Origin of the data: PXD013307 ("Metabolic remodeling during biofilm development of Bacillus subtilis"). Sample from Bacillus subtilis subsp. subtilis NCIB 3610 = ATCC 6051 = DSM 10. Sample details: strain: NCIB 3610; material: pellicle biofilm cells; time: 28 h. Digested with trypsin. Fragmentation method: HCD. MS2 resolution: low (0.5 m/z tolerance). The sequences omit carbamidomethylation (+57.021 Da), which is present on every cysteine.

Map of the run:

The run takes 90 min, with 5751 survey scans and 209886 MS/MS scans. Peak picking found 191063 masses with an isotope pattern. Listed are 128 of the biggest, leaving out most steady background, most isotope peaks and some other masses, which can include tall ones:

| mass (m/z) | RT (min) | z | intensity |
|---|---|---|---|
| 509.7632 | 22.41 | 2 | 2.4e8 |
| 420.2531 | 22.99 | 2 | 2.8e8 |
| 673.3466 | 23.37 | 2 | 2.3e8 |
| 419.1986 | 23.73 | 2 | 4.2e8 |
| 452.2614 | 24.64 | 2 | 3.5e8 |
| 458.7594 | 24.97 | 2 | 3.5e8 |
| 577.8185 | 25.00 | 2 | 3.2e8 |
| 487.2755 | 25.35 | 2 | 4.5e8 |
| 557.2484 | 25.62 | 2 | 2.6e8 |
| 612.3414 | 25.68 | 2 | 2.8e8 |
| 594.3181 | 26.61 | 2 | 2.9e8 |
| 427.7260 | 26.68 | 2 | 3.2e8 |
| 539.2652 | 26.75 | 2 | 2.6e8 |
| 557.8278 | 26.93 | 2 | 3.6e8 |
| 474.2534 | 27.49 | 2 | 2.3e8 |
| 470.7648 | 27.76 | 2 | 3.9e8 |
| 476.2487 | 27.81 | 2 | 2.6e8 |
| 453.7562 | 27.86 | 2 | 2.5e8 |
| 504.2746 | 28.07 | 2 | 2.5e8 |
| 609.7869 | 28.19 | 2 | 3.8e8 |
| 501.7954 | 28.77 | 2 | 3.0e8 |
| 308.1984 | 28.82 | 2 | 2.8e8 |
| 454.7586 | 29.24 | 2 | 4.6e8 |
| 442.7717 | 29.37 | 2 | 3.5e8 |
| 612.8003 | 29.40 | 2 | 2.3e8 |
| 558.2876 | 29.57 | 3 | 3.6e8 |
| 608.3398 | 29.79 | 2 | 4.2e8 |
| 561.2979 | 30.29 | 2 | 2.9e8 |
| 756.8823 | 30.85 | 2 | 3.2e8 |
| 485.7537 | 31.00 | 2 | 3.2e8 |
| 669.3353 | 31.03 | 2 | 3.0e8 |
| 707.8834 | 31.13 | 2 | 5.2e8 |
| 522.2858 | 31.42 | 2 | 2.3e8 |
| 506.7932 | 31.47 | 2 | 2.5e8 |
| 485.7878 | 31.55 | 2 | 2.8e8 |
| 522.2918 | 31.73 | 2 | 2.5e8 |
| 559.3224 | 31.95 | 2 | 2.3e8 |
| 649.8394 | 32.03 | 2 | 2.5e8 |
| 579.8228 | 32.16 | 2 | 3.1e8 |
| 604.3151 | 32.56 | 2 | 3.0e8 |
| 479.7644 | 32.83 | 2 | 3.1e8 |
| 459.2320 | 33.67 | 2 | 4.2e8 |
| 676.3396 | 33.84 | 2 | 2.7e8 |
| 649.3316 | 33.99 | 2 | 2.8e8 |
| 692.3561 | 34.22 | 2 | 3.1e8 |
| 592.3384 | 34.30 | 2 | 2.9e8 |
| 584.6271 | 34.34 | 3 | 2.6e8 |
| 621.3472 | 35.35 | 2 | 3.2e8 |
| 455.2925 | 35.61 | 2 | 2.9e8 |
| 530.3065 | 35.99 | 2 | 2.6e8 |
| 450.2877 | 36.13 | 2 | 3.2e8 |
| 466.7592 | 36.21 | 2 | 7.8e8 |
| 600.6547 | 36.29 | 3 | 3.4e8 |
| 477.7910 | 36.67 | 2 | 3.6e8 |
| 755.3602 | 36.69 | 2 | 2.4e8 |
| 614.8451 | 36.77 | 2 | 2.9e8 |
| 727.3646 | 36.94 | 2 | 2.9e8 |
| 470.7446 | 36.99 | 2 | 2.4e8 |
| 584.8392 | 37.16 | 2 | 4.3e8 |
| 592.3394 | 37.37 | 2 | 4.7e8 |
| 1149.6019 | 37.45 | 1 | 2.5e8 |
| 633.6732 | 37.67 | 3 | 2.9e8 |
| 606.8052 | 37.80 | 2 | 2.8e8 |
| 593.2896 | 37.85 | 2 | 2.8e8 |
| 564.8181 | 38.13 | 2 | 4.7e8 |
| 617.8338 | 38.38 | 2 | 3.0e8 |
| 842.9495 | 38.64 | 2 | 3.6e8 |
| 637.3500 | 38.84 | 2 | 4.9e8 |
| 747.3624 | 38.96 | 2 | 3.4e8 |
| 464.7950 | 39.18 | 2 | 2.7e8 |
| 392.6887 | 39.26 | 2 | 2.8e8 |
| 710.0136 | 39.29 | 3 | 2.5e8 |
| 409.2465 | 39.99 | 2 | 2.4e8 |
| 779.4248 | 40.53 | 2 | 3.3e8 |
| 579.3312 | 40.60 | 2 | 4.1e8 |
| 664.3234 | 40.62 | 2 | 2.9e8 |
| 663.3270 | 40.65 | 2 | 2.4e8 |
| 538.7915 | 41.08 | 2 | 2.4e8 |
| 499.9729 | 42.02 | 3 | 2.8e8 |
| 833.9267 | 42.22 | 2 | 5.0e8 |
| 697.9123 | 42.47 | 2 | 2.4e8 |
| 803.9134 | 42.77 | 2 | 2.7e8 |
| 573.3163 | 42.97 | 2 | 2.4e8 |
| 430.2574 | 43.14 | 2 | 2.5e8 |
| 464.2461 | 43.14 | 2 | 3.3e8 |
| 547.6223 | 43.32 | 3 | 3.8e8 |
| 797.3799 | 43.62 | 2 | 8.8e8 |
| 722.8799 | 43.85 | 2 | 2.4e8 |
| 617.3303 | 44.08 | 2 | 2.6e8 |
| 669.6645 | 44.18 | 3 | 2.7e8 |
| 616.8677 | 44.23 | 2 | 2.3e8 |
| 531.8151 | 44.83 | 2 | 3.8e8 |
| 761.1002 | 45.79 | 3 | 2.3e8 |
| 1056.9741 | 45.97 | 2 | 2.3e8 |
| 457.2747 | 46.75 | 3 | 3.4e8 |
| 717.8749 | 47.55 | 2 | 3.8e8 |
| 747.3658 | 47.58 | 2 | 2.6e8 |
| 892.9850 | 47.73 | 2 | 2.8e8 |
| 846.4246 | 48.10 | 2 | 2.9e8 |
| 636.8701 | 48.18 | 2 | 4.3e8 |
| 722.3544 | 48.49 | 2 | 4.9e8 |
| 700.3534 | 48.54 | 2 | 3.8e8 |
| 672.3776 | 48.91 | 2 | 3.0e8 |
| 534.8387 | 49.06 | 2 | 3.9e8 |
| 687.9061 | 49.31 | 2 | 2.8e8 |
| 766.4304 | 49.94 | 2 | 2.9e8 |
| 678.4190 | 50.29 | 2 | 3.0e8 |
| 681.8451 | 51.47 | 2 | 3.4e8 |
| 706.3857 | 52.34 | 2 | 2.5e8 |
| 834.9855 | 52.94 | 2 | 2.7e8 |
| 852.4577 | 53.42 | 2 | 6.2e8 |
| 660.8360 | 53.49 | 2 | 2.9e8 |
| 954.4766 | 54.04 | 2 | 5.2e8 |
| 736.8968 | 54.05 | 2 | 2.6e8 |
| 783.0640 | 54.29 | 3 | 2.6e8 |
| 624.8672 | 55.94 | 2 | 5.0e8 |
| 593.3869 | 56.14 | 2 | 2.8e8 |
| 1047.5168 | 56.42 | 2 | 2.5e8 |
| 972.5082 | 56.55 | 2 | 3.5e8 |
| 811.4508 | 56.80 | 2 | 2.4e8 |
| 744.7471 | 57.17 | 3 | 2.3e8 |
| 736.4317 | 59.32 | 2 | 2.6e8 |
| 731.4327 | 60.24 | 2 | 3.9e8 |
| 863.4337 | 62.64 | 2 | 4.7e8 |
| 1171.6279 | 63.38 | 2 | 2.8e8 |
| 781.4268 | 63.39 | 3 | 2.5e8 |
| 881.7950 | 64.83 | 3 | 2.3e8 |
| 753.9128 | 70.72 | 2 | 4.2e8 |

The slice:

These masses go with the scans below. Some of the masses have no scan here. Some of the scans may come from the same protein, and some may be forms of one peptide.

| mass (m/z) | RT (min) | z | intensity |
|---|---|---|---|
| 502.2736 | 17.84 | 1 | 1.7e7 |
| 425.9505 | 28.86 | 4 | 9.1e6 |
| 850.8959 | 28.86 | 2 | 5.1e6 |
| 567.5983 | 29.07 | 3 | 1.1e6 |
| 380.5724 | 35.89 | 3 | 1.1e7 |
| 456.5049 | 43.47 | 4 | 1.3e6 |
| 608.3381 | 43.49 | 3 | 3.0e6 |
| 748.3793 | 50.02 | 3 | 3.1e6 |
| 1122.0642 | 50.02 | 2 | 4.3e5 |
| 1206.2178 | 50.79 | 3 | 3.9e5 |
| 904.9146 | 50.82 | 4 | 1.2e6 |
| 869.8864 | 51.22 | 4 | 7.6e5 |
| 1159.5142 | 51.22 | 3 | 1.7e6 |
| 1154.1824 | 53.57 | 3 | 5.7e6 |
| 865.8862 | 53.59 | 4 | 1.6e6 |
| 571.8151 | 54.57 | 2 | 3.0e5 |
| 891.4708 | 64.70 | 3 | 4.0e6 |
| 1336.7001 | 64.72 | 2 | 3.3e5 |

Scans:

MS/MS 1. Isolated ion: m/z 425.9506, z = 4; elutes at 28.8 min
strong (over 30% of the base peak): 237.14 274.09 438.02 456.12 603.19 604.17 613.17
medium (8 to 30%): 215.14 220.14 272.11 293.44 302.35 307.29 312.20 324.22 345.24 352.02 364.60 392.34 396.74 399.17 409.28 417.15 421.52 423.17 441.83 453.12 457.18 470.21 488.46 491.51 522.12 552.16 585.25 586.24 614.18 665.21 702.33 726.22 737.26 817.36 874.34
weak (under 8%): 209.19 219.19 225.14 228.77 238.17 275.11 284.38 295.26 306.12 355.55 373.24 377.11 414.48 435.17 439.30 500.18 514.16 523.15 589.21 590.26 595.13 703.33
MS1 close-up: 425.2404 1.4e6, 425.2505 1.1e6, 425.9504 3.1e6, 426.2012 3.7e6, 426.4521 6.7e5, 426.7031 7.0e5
Call: VHSECLTGDVFGSHR
ID confidence: high
From: Riboflavin biosynthesis protein RibBA (ribBA, P17620)
Fragment ions: 456.12 y4; 603.19 y5; 613.17 b5; 237.14 b2; 604.17 y5 M+1; 438.02 y8++; 488.46 y9++; 457.18 y4 M+1; 702.33 y6; 453.12 b4; 399.17 y3; 614.18 b5 M+1; 409.28 y7++; 312.20 y2; 324.22 b3; 307.29 b5++; 421.52 precursor-H2O++++; 417.15 y11+++; 817.36 y7; 726.22 b6; 874.34 y8; 435.17 b4-H2O; 703.33 y6 M+1; 595.13 b5-H2O; 306.12 b3-H2O; 500.18 b9++

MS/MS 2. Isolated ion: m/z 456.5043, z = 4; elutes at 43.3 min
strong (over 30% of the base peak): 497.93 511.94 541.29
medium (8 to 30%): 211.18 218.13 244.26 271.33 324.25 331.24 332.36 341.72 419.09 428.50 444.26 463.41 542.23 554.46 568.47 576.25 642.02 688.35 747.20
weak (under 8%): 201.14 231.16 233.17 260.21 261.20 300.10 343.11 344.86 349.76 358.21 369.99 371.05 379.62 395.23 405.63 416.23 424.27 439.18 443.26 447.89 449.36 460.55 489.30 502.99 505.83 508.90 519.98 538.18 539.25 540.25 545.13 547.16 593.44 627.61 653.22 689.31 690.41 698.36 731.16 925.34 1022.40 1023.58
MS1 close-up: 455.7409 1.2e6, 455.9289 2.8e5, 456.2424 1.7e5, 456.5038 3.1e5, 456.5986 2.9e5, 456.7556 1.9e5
Call: PSDFQRPGHIFPLIAK
ID confidence: high
From: Riboflavin biosynthesis protein RibBA (ribBA, P17620)
Fragment ions: 511.94 b9++; 497.93 y9++ or b13+++; 541.29 y5; 568.47 b10++; 642.02 b11++; 271.33 y5++; 576.25 y15+++; 218.13 y2; 542.23 y5 M+1; 341.72 b9+++; 331.24 y3; 419.09 a4; 428.50 b11+++; 688.35 y6; 747.20 b13++; 444.26 y4; 443.26 b8++; 1022.40 b9; 689.31 y6 M+1; 300.10 b3; 1023.58 b9 M+1

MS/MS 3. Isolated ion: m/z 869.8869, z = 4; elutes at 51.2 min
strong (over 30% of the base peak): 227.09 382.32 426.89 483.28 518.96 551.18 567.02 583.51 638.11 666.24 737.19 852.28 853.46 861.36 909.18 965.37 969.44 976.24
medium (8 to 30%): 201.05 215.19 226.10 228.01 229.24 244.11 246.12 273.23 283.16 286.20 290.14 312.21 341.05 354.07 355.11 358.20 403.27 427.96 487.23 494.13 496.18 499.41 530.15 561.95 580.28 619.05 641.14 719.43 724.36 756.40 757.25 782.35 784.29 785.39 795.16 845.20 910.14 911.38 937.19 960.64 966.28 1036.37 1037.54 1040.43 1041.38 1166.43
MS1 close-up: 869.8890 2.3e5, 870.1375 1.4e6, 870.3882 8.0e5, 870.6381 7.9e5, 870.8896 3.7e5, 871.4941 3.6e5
Call: AGHTEAAVDLAEACGSPGAGVICEIMNEDGTM(ox)AR
ID confidence: high
From: Riboflavin biosynthesis protein RibBA (ribBA, P17620)
Fragment ions: 852.28 b9; 853.46 b9 M+1; 666.24 y6; 518.96 b11++; 909.18 y8; 965.37 b10; 567.02 b6; 737.19 b8; 583.51 b12++; 426.89 b9++; 483.28 b10++; 551.18 y5; 638.11 b7; 966.28 b10 M+1; 496.18 b5; 1036.37 b11; 246.12 y2; 1040.43 y9; 494.13 y4; 910.14 y8 M+1; 795.16 y7

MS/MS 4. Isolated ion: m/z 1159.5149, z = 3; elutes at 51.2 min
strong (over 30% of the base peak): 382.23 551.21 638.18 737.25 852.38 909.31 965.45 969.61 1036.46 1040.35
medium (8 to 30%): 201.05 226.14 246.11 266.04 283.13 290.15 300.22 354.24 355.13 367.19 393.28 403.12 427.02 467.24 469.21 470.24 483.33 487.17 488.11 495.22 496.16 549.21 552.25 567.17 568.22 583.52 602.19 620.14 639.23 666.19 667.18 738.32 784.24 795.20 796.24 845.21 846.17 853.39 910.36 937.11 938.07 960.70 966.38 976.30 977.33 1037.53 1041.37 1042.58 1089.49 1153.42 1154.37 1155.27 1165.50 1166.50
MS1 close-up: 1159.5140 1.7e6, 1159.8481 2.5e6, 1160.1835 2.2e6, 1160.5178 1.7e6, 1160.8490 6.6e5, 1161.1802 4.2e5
Same neutral mass as scan 3, at another charge and at about the same time. Recurring here: scan 3's b11, b12++, y2, y5, y6, y7, y8 and y9.
Call: AGHTEAAVDLAEACGSPGAGVICEIMNEDGTM(ox)AR
ID confidence: high
From: Riboflavin biosynthesis protein RibBA (ribBA, P17620)
Fragment ions: 737.25 b8; 638.18 b7; 551.21 y5; 852.38 b9; 909.31 y8; 1040.35 y9; 1036.46 b11; 965.45 b10; 567.17 b6; 1041.37 y9 M+1; 666.19 y6; 853.39 b9 M+1; 1037.53 b11 M+1; 1165.50 b12; 583.52 b12++; 910.36 y8 M+1; 483.33 b10++; 1166.50 b12 M+1; 738.32 b8 M+1; 639.23 b7 M+1; 552.25 y5 M+1; 246.11 y2; 795.20 y7; 1153.42 y10; 966.38 b10 M+1; 568.22 b6 M+1; 367.19 b4; 667.18 y6 M+1; 266.04 b3; 393.28 y3; 796.24 y7 M+1; 549.21 b6-H2O

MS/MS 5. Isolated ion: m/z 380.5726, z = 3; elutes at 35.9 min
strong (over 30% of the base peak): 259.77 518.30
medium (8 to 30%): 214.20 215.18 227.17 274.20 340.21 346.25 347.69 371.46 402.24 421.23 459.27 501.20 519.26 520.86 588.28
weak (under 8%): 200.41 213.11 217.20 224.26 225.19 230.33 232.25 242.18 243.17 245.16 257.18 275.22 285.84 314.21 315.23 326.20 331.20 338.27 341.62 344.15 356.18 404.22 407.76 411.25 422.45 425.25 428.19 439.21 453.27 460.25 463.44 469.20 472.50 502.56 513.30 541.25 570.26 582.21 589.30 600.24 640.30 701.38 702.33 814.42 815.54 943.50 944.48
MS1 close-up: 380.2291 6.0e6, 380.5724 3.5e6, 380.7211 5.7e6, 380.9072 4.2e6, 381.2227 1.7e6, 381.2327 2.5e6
Call: VPELIEIAKK
ID confidence: high
From: Riboflavin biosynthesis protein RibBA (ribBA, P17620)
Fragment ions: 421.23 b4-H2O; 347.69 y9+++; 520.86 y9++; 346.25 y3; 459.27 y4; 588.28 y5; 814.42 y7; 701.38 y6; 257.18 y2-H2O; 943.50 y8; 815.54 y7 M+1; 439.21 b4; 326.20 b3; 460.25 y4 M+1; 944.48 y8 M+1; 411.25 a4; 702.33 y6 M+1; 589.30 y5 M+1

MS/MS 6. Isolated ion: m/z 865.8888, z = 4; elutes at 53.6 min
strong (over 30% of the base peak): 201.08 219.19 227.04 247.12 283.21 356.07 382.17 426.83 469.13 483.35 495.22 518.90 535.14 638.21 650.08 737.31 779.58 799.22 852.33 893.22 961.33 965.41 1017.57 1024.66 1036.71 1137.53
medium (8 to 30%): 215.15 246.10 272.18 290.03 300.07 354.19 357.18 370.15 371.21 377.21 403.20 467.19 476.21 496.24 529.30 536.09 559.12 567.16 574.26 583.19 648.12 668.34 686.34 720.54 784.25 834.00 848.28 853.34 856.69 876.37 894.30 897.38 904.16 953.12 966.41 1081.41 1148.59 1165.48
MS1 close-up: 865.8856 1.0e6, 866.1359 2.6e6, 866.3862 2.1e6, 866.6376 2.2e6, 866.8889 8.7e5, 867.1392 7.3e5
Relative to scan 3, this peptide measures about 15.99 Da lighter. Recurring here: that scan's b8, b9, b9++, b10, b10++, b11++, b12++ and y2. Shifted by that mass: scan 3's y5 to 535.14, y6 to 650.08, y7 to 779.58, y8 to 893.22.
Call: AGHTEAAVDLAEACGSPGAGVICEIMNEDGTMAR
ID confidence: high
From: Riboflavin biosynthesis protein RibBA (ribBA, P17620)
Fragment ions: 961.33 b21++ or y18++; 893.22 y8; 852.33 b9; 518.90 b11++; 426.83 b9++; 535.14 y5; 779.58 y7; 650.08 y6; 483.35 b10++; 965.41 b10; 1137.53 y10; 737.31 b8; 638.21 b7; 583.19 b12++; 377.21 y3; 246.10 y2; 536.09 y5 M+1; 894.30 y8 M+1; 966.41 b10 M+1; 1148.59 y22++; 853.34 b9 M+1; 876.37 y8-NH3; 848.28 b18++ or y15++; 567.16 b6; 1165.48 b12

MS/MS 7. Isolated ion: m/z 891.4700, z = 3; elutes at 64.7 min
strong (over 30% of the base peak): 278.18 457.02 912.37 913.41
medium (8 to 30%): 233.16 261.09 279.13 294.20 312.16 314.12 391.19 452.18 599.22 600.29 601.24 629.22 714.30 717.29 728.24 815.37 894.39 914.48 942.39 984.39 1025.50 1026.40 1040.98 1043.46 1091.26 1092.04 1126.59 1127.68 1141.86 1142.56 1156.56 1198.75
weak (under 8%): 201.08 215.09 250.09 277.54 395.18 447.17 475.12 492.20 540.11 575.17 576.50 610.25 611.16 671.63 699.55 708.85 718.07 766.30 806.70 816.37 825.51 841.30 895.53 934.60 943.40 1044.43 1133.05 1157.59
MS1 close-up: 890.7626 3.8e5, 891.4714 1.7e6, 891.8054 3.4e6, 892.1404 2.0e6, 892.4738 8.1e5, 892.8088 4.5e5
Call: YNLTTLVEREVDITLPTDFGTFK
ID confidence: high
From: Riboflavin biosynthesis protein RibBA (ribBA, P17620)
Fragment ions: 912.37 y8; 278.18 b2; 913.41 y8 M+1; 457.02 y8++; 599.22 y5; 1141.86 y20++; 391.19 b3; 1091.26 y19++; 984.39 y17++; 1126.59 y10; 1040.98 y18++; 815.37 y7; 261.09 b2-NH3; 452.18 y4; 714.30 y6; 294.20 y2; 1025.50 y9; 894.39 y8-H2O; 600.29 y5 M+1; 1026.40 y9 M+1; 717.29 b12++; 492.20 b4; 250.09 a2; 395.18 y3; 816.37 y7 M+1; 575.17 b5-H2O; 895.53 y8-H2O M+1; 610.25 b10++; 475.12 b4-NH3

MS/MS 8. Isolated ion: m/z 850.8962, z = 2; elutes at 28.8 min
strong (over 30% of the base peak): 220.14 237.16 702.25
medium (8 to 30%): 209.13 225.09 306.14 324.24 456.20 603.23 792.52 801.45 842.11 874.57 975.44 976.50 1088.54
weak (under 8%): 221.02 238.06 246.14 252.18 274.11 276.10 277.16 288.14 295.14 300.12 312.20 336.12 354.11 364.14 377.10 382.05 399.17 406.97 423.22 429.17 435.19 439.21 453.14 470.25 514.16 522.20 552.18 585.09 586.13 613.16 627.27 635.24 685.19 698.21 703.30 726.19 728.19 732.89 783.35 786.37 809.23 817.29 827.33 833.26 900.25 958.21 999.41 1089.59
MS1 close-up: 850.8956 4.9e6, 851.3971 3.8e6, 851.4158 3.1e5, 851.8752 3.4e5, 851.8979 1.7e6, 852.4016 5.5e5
Same neutral mass as scan 1, in a different charge state and at about the same time. Shared peaks include scan 1's b5, y2, y3, y4, y5, y6, y7 and y8.
Call: VHSECLTGDVFGSHR
ID confidence: high
From: Riboflavin biosynthesis protein RibBA (ribBA, P17620)
Fragment ions: 237.16 b2; 702.25 y6; 874.57 y8; 801.45 y14++; 975.44 y9; 209.13 a2; 324.24 b3; 1088.54 y10; 792.52 y14-H2O++; 306.14 b3-H2O; 842.11 precursor-H2O++; 456.20 y4; 603.23 y5; 976.50 y9 M+1; 703.30 y6 M+1; 312.20 y2; 613.16 b5; 453.14 b4; 435.19 b4-H2O; 1089.59 y10 M+1; 399.17 y3; 817.29 y7; 999.41 b9; 698.21 a6; 732.89 y13++; 295.14 y2-NH3; 439.21 y4-NH3; 827.33 b7

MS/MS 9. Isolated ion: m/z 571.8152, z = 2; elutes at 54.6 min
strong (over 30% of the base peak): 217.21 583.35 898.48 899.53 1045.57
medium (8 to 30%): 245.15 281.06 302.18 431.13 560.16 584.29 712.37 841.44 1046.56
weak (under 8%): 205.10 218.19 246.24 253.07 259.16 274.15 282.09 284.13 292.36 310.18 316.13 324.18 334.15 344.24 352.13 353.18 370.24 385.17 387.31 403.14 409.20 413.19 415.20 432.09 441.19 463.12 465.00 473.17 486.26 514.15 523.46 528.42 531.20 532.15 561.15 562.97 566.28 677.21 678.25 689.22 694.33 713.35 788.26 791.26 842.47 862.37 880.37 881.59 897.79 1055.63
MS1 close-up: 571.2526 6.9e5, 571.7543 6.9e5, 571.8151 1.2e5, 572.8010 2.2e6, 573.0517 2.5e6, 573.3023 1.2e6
Call: PFGEEPVLVR
ID confidence: high
From: Riboflavin biosynthesis protein RibBA (ribBA, P17620)
Fragment ions: 898.48 y8; 217.21 a2; 1045.57 y9; 583.35 y5; 899.53 y8 M+1; 245.15 b2; 1046.56 y9 M+1; 712.37 y6; 302.18 b3; 584.29 y5 M+1; 431.13 b4; 841.44 y7; 560.16 b5; 713.35 y6 M+1; 403.14 a4; 387.31 y3; 842.47 y7 M+1; 370.24 y3-NH3; 880.37 y8-H2O; 694.33 y6-H2O; 284.13 b3-H2O; 413.19 b4-H2O; 486.26 y4; 561.15 b5 M+1; 432.09 b4 M+1

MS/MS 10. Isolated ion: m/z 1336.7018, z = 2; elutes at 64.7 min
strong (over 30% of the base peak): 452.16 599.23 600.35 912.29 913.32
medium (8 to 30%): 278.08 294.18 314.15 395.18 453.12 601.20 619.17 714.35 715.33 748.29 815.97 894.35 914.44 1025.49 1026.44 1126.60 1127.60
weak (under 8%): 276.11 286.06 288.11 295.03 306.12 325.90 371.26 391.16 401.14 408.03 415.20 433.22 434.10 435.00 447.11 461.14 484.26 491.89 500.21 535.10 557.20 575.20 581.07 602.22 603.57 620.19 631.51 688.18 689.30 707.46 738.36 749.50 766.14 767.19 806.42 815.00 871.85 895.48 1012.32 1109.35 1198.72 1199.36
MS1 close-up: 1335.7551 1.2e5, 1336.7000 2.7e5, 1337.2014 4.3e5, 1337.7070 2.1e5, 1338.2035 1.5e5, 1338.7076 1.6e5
Same neutral mass as scan 7, in a different charge state and at about the same time. The peaks in common include that scan's y2, y3, y4, y5, y6, y8, y9 and y10.
Call: YNLTTLVEREVDITLPTDFGTFK
ID confidence: high
From: Riboflavin biosynthesis protein RibBA (ribBA, P17620)
Fragment ions: 912.29 y8; 599.23 y5; 452.16 y4; 600.35 y5 M+1; 294.18 y2; 1126.60 y10; 894.35 y8-H2O; 1025.49 y9; 1127.60 y10 M+1; 395.18 y3; 278.08 b2; 453.12 y4 M+1; 1026.44 y9 M+1; 714.35 y6; 391.16 b3; 276.11 y2-H2O; 575.20 b5-H2O

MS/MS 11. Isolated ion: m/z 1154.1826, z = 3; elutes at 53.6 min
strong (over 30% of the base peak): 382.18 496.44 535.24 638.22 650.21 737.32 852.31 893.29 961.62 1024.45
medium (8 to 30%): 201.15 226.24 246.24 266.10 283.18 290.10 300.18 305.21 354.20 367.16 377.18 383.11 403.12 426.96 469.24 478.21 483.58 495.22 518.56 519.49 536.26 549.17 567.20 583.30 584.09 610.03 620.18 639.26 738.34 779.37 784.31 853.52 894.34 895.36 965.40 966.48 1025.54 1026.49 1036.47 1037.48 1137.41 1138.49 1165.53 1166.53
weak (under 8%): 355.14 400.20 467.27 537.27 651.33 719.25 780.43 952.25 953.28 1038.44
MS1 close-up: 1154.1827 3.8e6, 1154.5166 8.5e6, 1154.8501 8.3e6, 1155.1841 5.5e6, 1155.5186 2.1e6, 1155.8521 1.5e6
Same neutral mass as scan 6, in a different charge state and at about the same time. Shared peaks include scan 6's b12++, y2, y3, y5, y6, y7, y8 and y10.
Call: AGHTEAAVDLAEACGSPGAGVICEIMNEDGTMAR
ID confidence: high
From: Riboflavin biosynthesis protein RibBA (ribBA, P17620)
Fragment ions: 961.62 b21++; 535.24 y5; 1024.45 y9; 852.31 b9; 893.29 y8; 737.32 b8; 638.22 b7; 650.21 y6; 1025.54 y9 M+1; 965.40 b10; 1036.47 b11; 567.20 b6; 894.34 y8 M+1; 1137.41 y10; 966.48 b10 M+1; 536.26 y5 M+1; 1165.53 b12; 779.37 y7; 1037.48 b11 M+1; 1166.53 b12 M+1; 246.24 y2; 738.34 b8 M+1; 639.26 b7 M+1; 377.18 y3; 478.21 y4; 583.30 b12++; 367.16 b4; 266.10 b3; 549.17 b6-H2O; 620.18 b7-H2O; 719.25 b8-H2O; 651.33 y6 M+1; 780.43 y7 M+1

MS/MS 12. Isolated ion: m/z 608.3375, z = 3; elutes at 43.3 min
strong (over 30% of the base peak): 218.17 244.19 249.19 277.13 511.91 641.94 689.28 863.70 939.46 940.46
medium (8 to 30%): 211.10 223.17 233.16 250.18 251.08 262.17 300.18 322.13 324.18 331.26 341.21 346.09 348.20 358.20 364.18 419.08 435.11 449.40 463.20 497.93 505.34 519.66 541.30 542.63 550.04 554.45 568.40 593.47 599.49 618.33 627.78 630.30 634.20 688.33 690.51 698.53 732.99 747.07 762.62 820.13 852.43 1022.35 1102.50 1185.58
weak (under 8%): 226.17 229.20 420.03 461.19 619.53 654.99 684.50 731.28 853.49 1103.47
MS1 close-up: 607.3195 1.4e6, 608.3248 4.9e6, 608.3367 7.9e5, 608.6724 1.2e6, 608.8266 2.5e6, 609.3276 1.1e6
Same neutral mass as scan 2, at another charge and at about the same time. The peaks in common include that scan's b9++, b10++, b11++, b13++, y2, y3, y5 and y6.
Call: PSDFQRPGHIFPLIAK
ID confidence: high
From: Riboflavin biosynthesis protein RibBA (ribBA, P17620)
Fragment ions: 511.91 b9++; 641.94 b11++; 689.28 y12++; 863.70 y15++; 218.17 y2; 820.13 y14++; 747.07 b13++; 568.40 b10++; 541.30 y5; 762.62 y13++; 331.26 y3; 300.18 b3; 688.33 y6; 1022.35 b9; 731.28 b6

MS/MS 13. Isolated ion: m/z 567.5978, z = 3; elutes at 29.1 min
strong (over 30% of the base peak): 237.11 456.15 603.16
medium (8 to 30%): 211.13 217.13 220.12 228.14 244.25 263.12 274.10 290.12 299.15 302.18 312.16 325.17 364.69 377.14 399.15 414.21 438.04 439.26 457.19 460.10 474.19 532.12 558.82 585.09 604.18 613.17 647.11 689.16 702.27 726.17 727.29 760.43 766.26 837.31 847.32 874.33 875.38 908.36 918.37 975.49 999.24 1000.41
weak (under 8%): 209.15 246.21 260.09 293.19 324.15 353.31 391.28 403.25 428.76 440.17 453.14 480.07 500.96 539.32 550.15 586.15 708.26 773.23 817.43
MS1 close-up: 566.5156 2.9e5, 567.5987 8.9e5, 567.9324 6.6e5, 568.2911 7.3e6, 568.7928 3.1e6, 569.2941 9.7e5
The same neutral mass as scan 1, at another charge and at about the same time. The peaks in common include that scan's b6, y2, y3, y4, y5, y6, y7 and y8.
Call: VHSECLTGDVFGSHR
ID confidence: high
From: Riboflavin biosynthesis protein RibBA (ribBA, P17620)
Fragment ions: 603.16 y5; 456.15 y4; 237.11 b2; 874.33 y8; 604.18 y5 M+1; 613.17 b5; 702.27 y6; 302.18 y5++; 726.17 b6; 975.49 y9; 875.38 y8 M+1; 399.15 y3; 457.19 y4 M+1; 414.21 b7++; 312.16 y2; 460.10 y12+++; 727.29 b6 M+1; 689.16 y12++; 209.15 a2; 708.26 b6-H2O; 817.43 y7; 324.15 b3; 453.14 b4; 550.15 b10++; 428.76 y8-H2O++

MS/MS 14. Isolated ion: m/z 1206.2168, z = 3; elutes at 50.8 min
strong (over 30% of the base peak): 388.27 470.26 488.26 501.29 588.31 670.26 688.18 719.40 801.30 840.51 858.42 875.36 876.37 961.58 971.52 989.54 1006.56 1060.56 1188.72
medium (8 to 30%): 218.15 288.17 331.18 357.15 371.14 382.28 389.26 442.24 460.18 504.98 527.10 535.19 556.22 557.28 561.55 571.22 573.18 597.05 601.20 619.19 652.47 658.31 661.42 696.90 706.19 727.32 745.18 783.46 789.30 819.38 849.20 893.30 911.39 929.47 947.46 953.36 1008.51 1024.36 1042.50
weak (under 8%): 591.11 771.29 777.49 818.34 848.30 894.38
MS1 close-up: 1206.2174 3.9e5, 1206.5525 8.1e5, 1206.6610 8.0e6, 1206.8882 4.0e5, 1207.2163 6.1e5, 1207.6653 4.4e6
Compared with scan 6, this peptide measures about 156.10 Da heavier. Recurring here: scan 6's y5 and y8. Shifted by that mass, divided by the ion's charge: scan 6's b9 to 1008.51 (b10 here), b9++ to 504.98 (b10++ here), b10++ to 561.55 (b11++ here), b11++ to 597.05 (b12++ here), b12++ to 661.42 (b13++ here).
Call: RAGHTEAAVDLAEACGSPGAGVICEIMNEDGTMAR
ID confidence: fairly high
From: Riboflavin biosynthesis protein RibBA (ribBA, P17620)
Fragment ions: 876.37 b9-NH3 or y8-NH3; 875.36 b9-H2O or y8-H2O; 460.18 y4-H2O; 504.98 b10++; 661.42 b13++; 652.47 b6 or b13-H2O++; 535.19 y5; 893.30 y8; 1024.36 y9; 849.20 b17++; 561.55 b11++; 696.90 b14++; 597.05 b12++; 1008.51 b10; 894.38 y8 M+1; 848.30 y15++

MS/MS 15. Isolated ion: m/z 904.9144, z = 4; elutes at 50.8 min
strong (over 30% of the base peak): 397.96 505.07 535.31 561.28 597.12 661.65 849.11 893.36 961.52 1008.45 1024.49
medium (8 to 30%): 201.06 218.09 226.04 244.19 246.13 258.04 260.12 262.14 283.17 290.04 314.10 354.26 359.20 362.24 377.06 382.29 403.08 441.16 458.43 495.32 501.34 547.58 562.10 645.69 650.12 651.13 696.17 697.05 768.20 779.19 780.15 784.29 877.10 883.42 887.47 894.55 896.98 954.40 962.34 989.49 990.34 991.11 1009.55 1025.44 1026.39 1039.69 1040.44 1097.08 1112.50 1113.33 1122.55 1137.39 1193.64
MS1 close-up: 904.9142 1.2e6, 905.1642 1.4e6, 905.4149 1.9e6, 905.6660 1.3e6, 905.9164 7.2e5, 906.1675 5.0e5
The same neutral mass as scan 14, in a different charge state and at about the same time. Shared peaks include scan 14's b11++, b12++, b13++, b14++, b17++, y5, y8 and y9.
Call: RAGHTEAAVDLAEACGSPGAGVICEIMNEDGTMAR
ID confidence: high
From: Riboflavin biosynthesis protein RibBA (ribBA, P17620)
Fragment ions: 893.36 y8; 535.31 y5; 1024.49 y9; 597.12 b12++; 661.65 b13++; 397.96 b8++; 849.11 b17++; 561.28 b11++; 1008.45 b10; 246.13 y2; 1025.44 y9 M+1; 779.19 y7; 650.12 y6; 894.55 y8 M+1; 697.05 b14++; 1137.39 y10; 1039.69 b22++; 359.20 y3-H2O; 377.06 y3; 1009.55 b10 M+1; 362.24 b7++; 651.13 y6 M+1; 262.14 b5++; 780.15 y7 M+1

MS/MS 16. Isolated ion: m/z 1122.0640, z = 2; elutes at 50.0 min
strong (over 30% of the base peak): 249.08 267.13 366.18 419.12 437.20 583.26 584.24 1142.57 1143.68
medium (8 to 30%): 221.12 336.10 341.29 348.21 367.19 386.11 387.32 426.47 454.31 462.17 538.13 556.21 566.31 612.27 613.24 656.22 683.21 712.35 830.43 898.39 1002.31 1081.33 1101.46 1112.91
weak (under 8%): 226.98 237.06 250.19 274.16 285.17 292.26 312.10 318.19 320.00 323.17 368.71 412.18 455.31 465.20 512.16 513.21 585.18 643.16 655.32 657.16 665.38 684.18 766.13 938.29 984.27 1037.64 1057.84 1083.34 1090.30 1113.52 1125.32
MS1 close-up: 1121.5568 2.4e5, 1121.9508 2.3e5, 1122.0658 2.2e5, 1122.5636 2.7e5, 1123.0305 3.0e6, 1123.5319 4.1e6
Relative to scan 9, this peptide measures about 1100.50 Da heavier. The peaks in common include scan 9's y3, y5, y6 and y8.
Call: EHVAFVM(ox)GDVPFGEEPVLVR
ID confidence: high
From: Riboflavin biosynthesis protein RibBA (ribBA, P17620)
Fragment ions: 267.13 b2; 1142.57 y10; 366.18 b3; 437.20 b4; 584.24 b5; 583.26 y5; 419.12 b4-H2O; 1143.68 y10 M+1; 249.08 b2-H2O; 683.21 b6; 348.21 b3-H2O; 566.31 b5-H2O or y5-NH3; 1101.46 b10; 898.39 y8; 556.21 a5; 1112.91 precursor-H2O++; 830.43 b7; 367.19 b3 M+1; 387.32 y3; 712.35 y6; 1002.31 b9; 274.16 y2; 984.27 b9-H2O; 684.18 b6 M+1; 585.18 b5 M+1; 1083.34 b10-H2O; 665.38 b6-H2O; 655.32 a6

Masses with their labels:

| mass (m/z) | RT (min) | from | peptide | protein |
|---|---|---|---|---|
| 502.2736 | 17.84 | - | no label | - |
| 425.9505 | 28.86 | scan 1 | VHSECLTGDVFGSHR | ribBA |
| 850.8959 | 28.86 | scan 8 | VHSECLTGDVFGSHR | ribBA |
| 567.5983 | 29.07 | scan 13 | VHSECLTGDVFGSHR | ribBA |
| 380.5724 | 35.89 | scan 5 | VPELIEIAKK | ribBA |
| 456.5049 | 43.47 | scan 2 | PSDFQRPGHIFPLIAK | ribBA |
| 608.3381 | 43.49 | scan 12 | PSDFQRPGHIFPLIAK | ribBA |
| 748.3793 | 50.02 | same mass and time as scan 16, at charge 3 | EHVAFVM(ox)GDVPFGEEPVLVR | ribBA |
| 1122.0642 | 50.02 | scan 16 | EHVAFVM(ox)GDVPFGEEPVLVR | ribBA |
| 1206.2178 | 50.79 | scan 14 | RAGHTEAAVDLAEACGSPGAGVICEIMNEDGTMAR | ribBA |
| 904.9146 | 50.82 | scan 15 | RAGHTEAAVDLAEACGSPGAGVICEIMNEDGTMAR | ribBA |
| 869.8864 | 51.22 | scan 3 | AGHTEAAVDLAEACGSPGAGVICEIMNEDGTM(ox)AR | ribBA |
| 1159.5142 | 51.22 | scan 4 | AGHTEAAVDLAEACGSPGAGVICEIMNEDGTM(ox)AR | ribBA |
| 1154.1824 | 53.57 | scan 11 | AGHTEAAVDLAEACGSPGAGVICEIMNEDGTMAR | ribBA |
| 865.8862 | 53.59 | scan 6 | AGHTEAAVDLAEACGSPGAGVICEIMNEDGTMAR | ribBA |
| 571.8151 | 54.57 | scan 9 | PFGEEPVLVR | ribBA |
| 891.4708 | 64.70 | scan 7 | YNLTTLVEREVDITLPTDFGTFK | ribBA |
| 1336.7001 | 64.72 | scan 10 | YNLTTLVEREVDITLPTDFGTFK | ribBA |

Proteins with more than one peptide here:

- Scans 1, 2, 3, 4, 5, 6, 7, 8, 9, 10, 11, 12, 13, 14, 15 and 16: 8 peptides of Riboflavin biosynthesis protein RibBA (ribBA, P17620). These scans cover residues 116-131, 138-182, 198-220 and 232-266 of its 398 residues.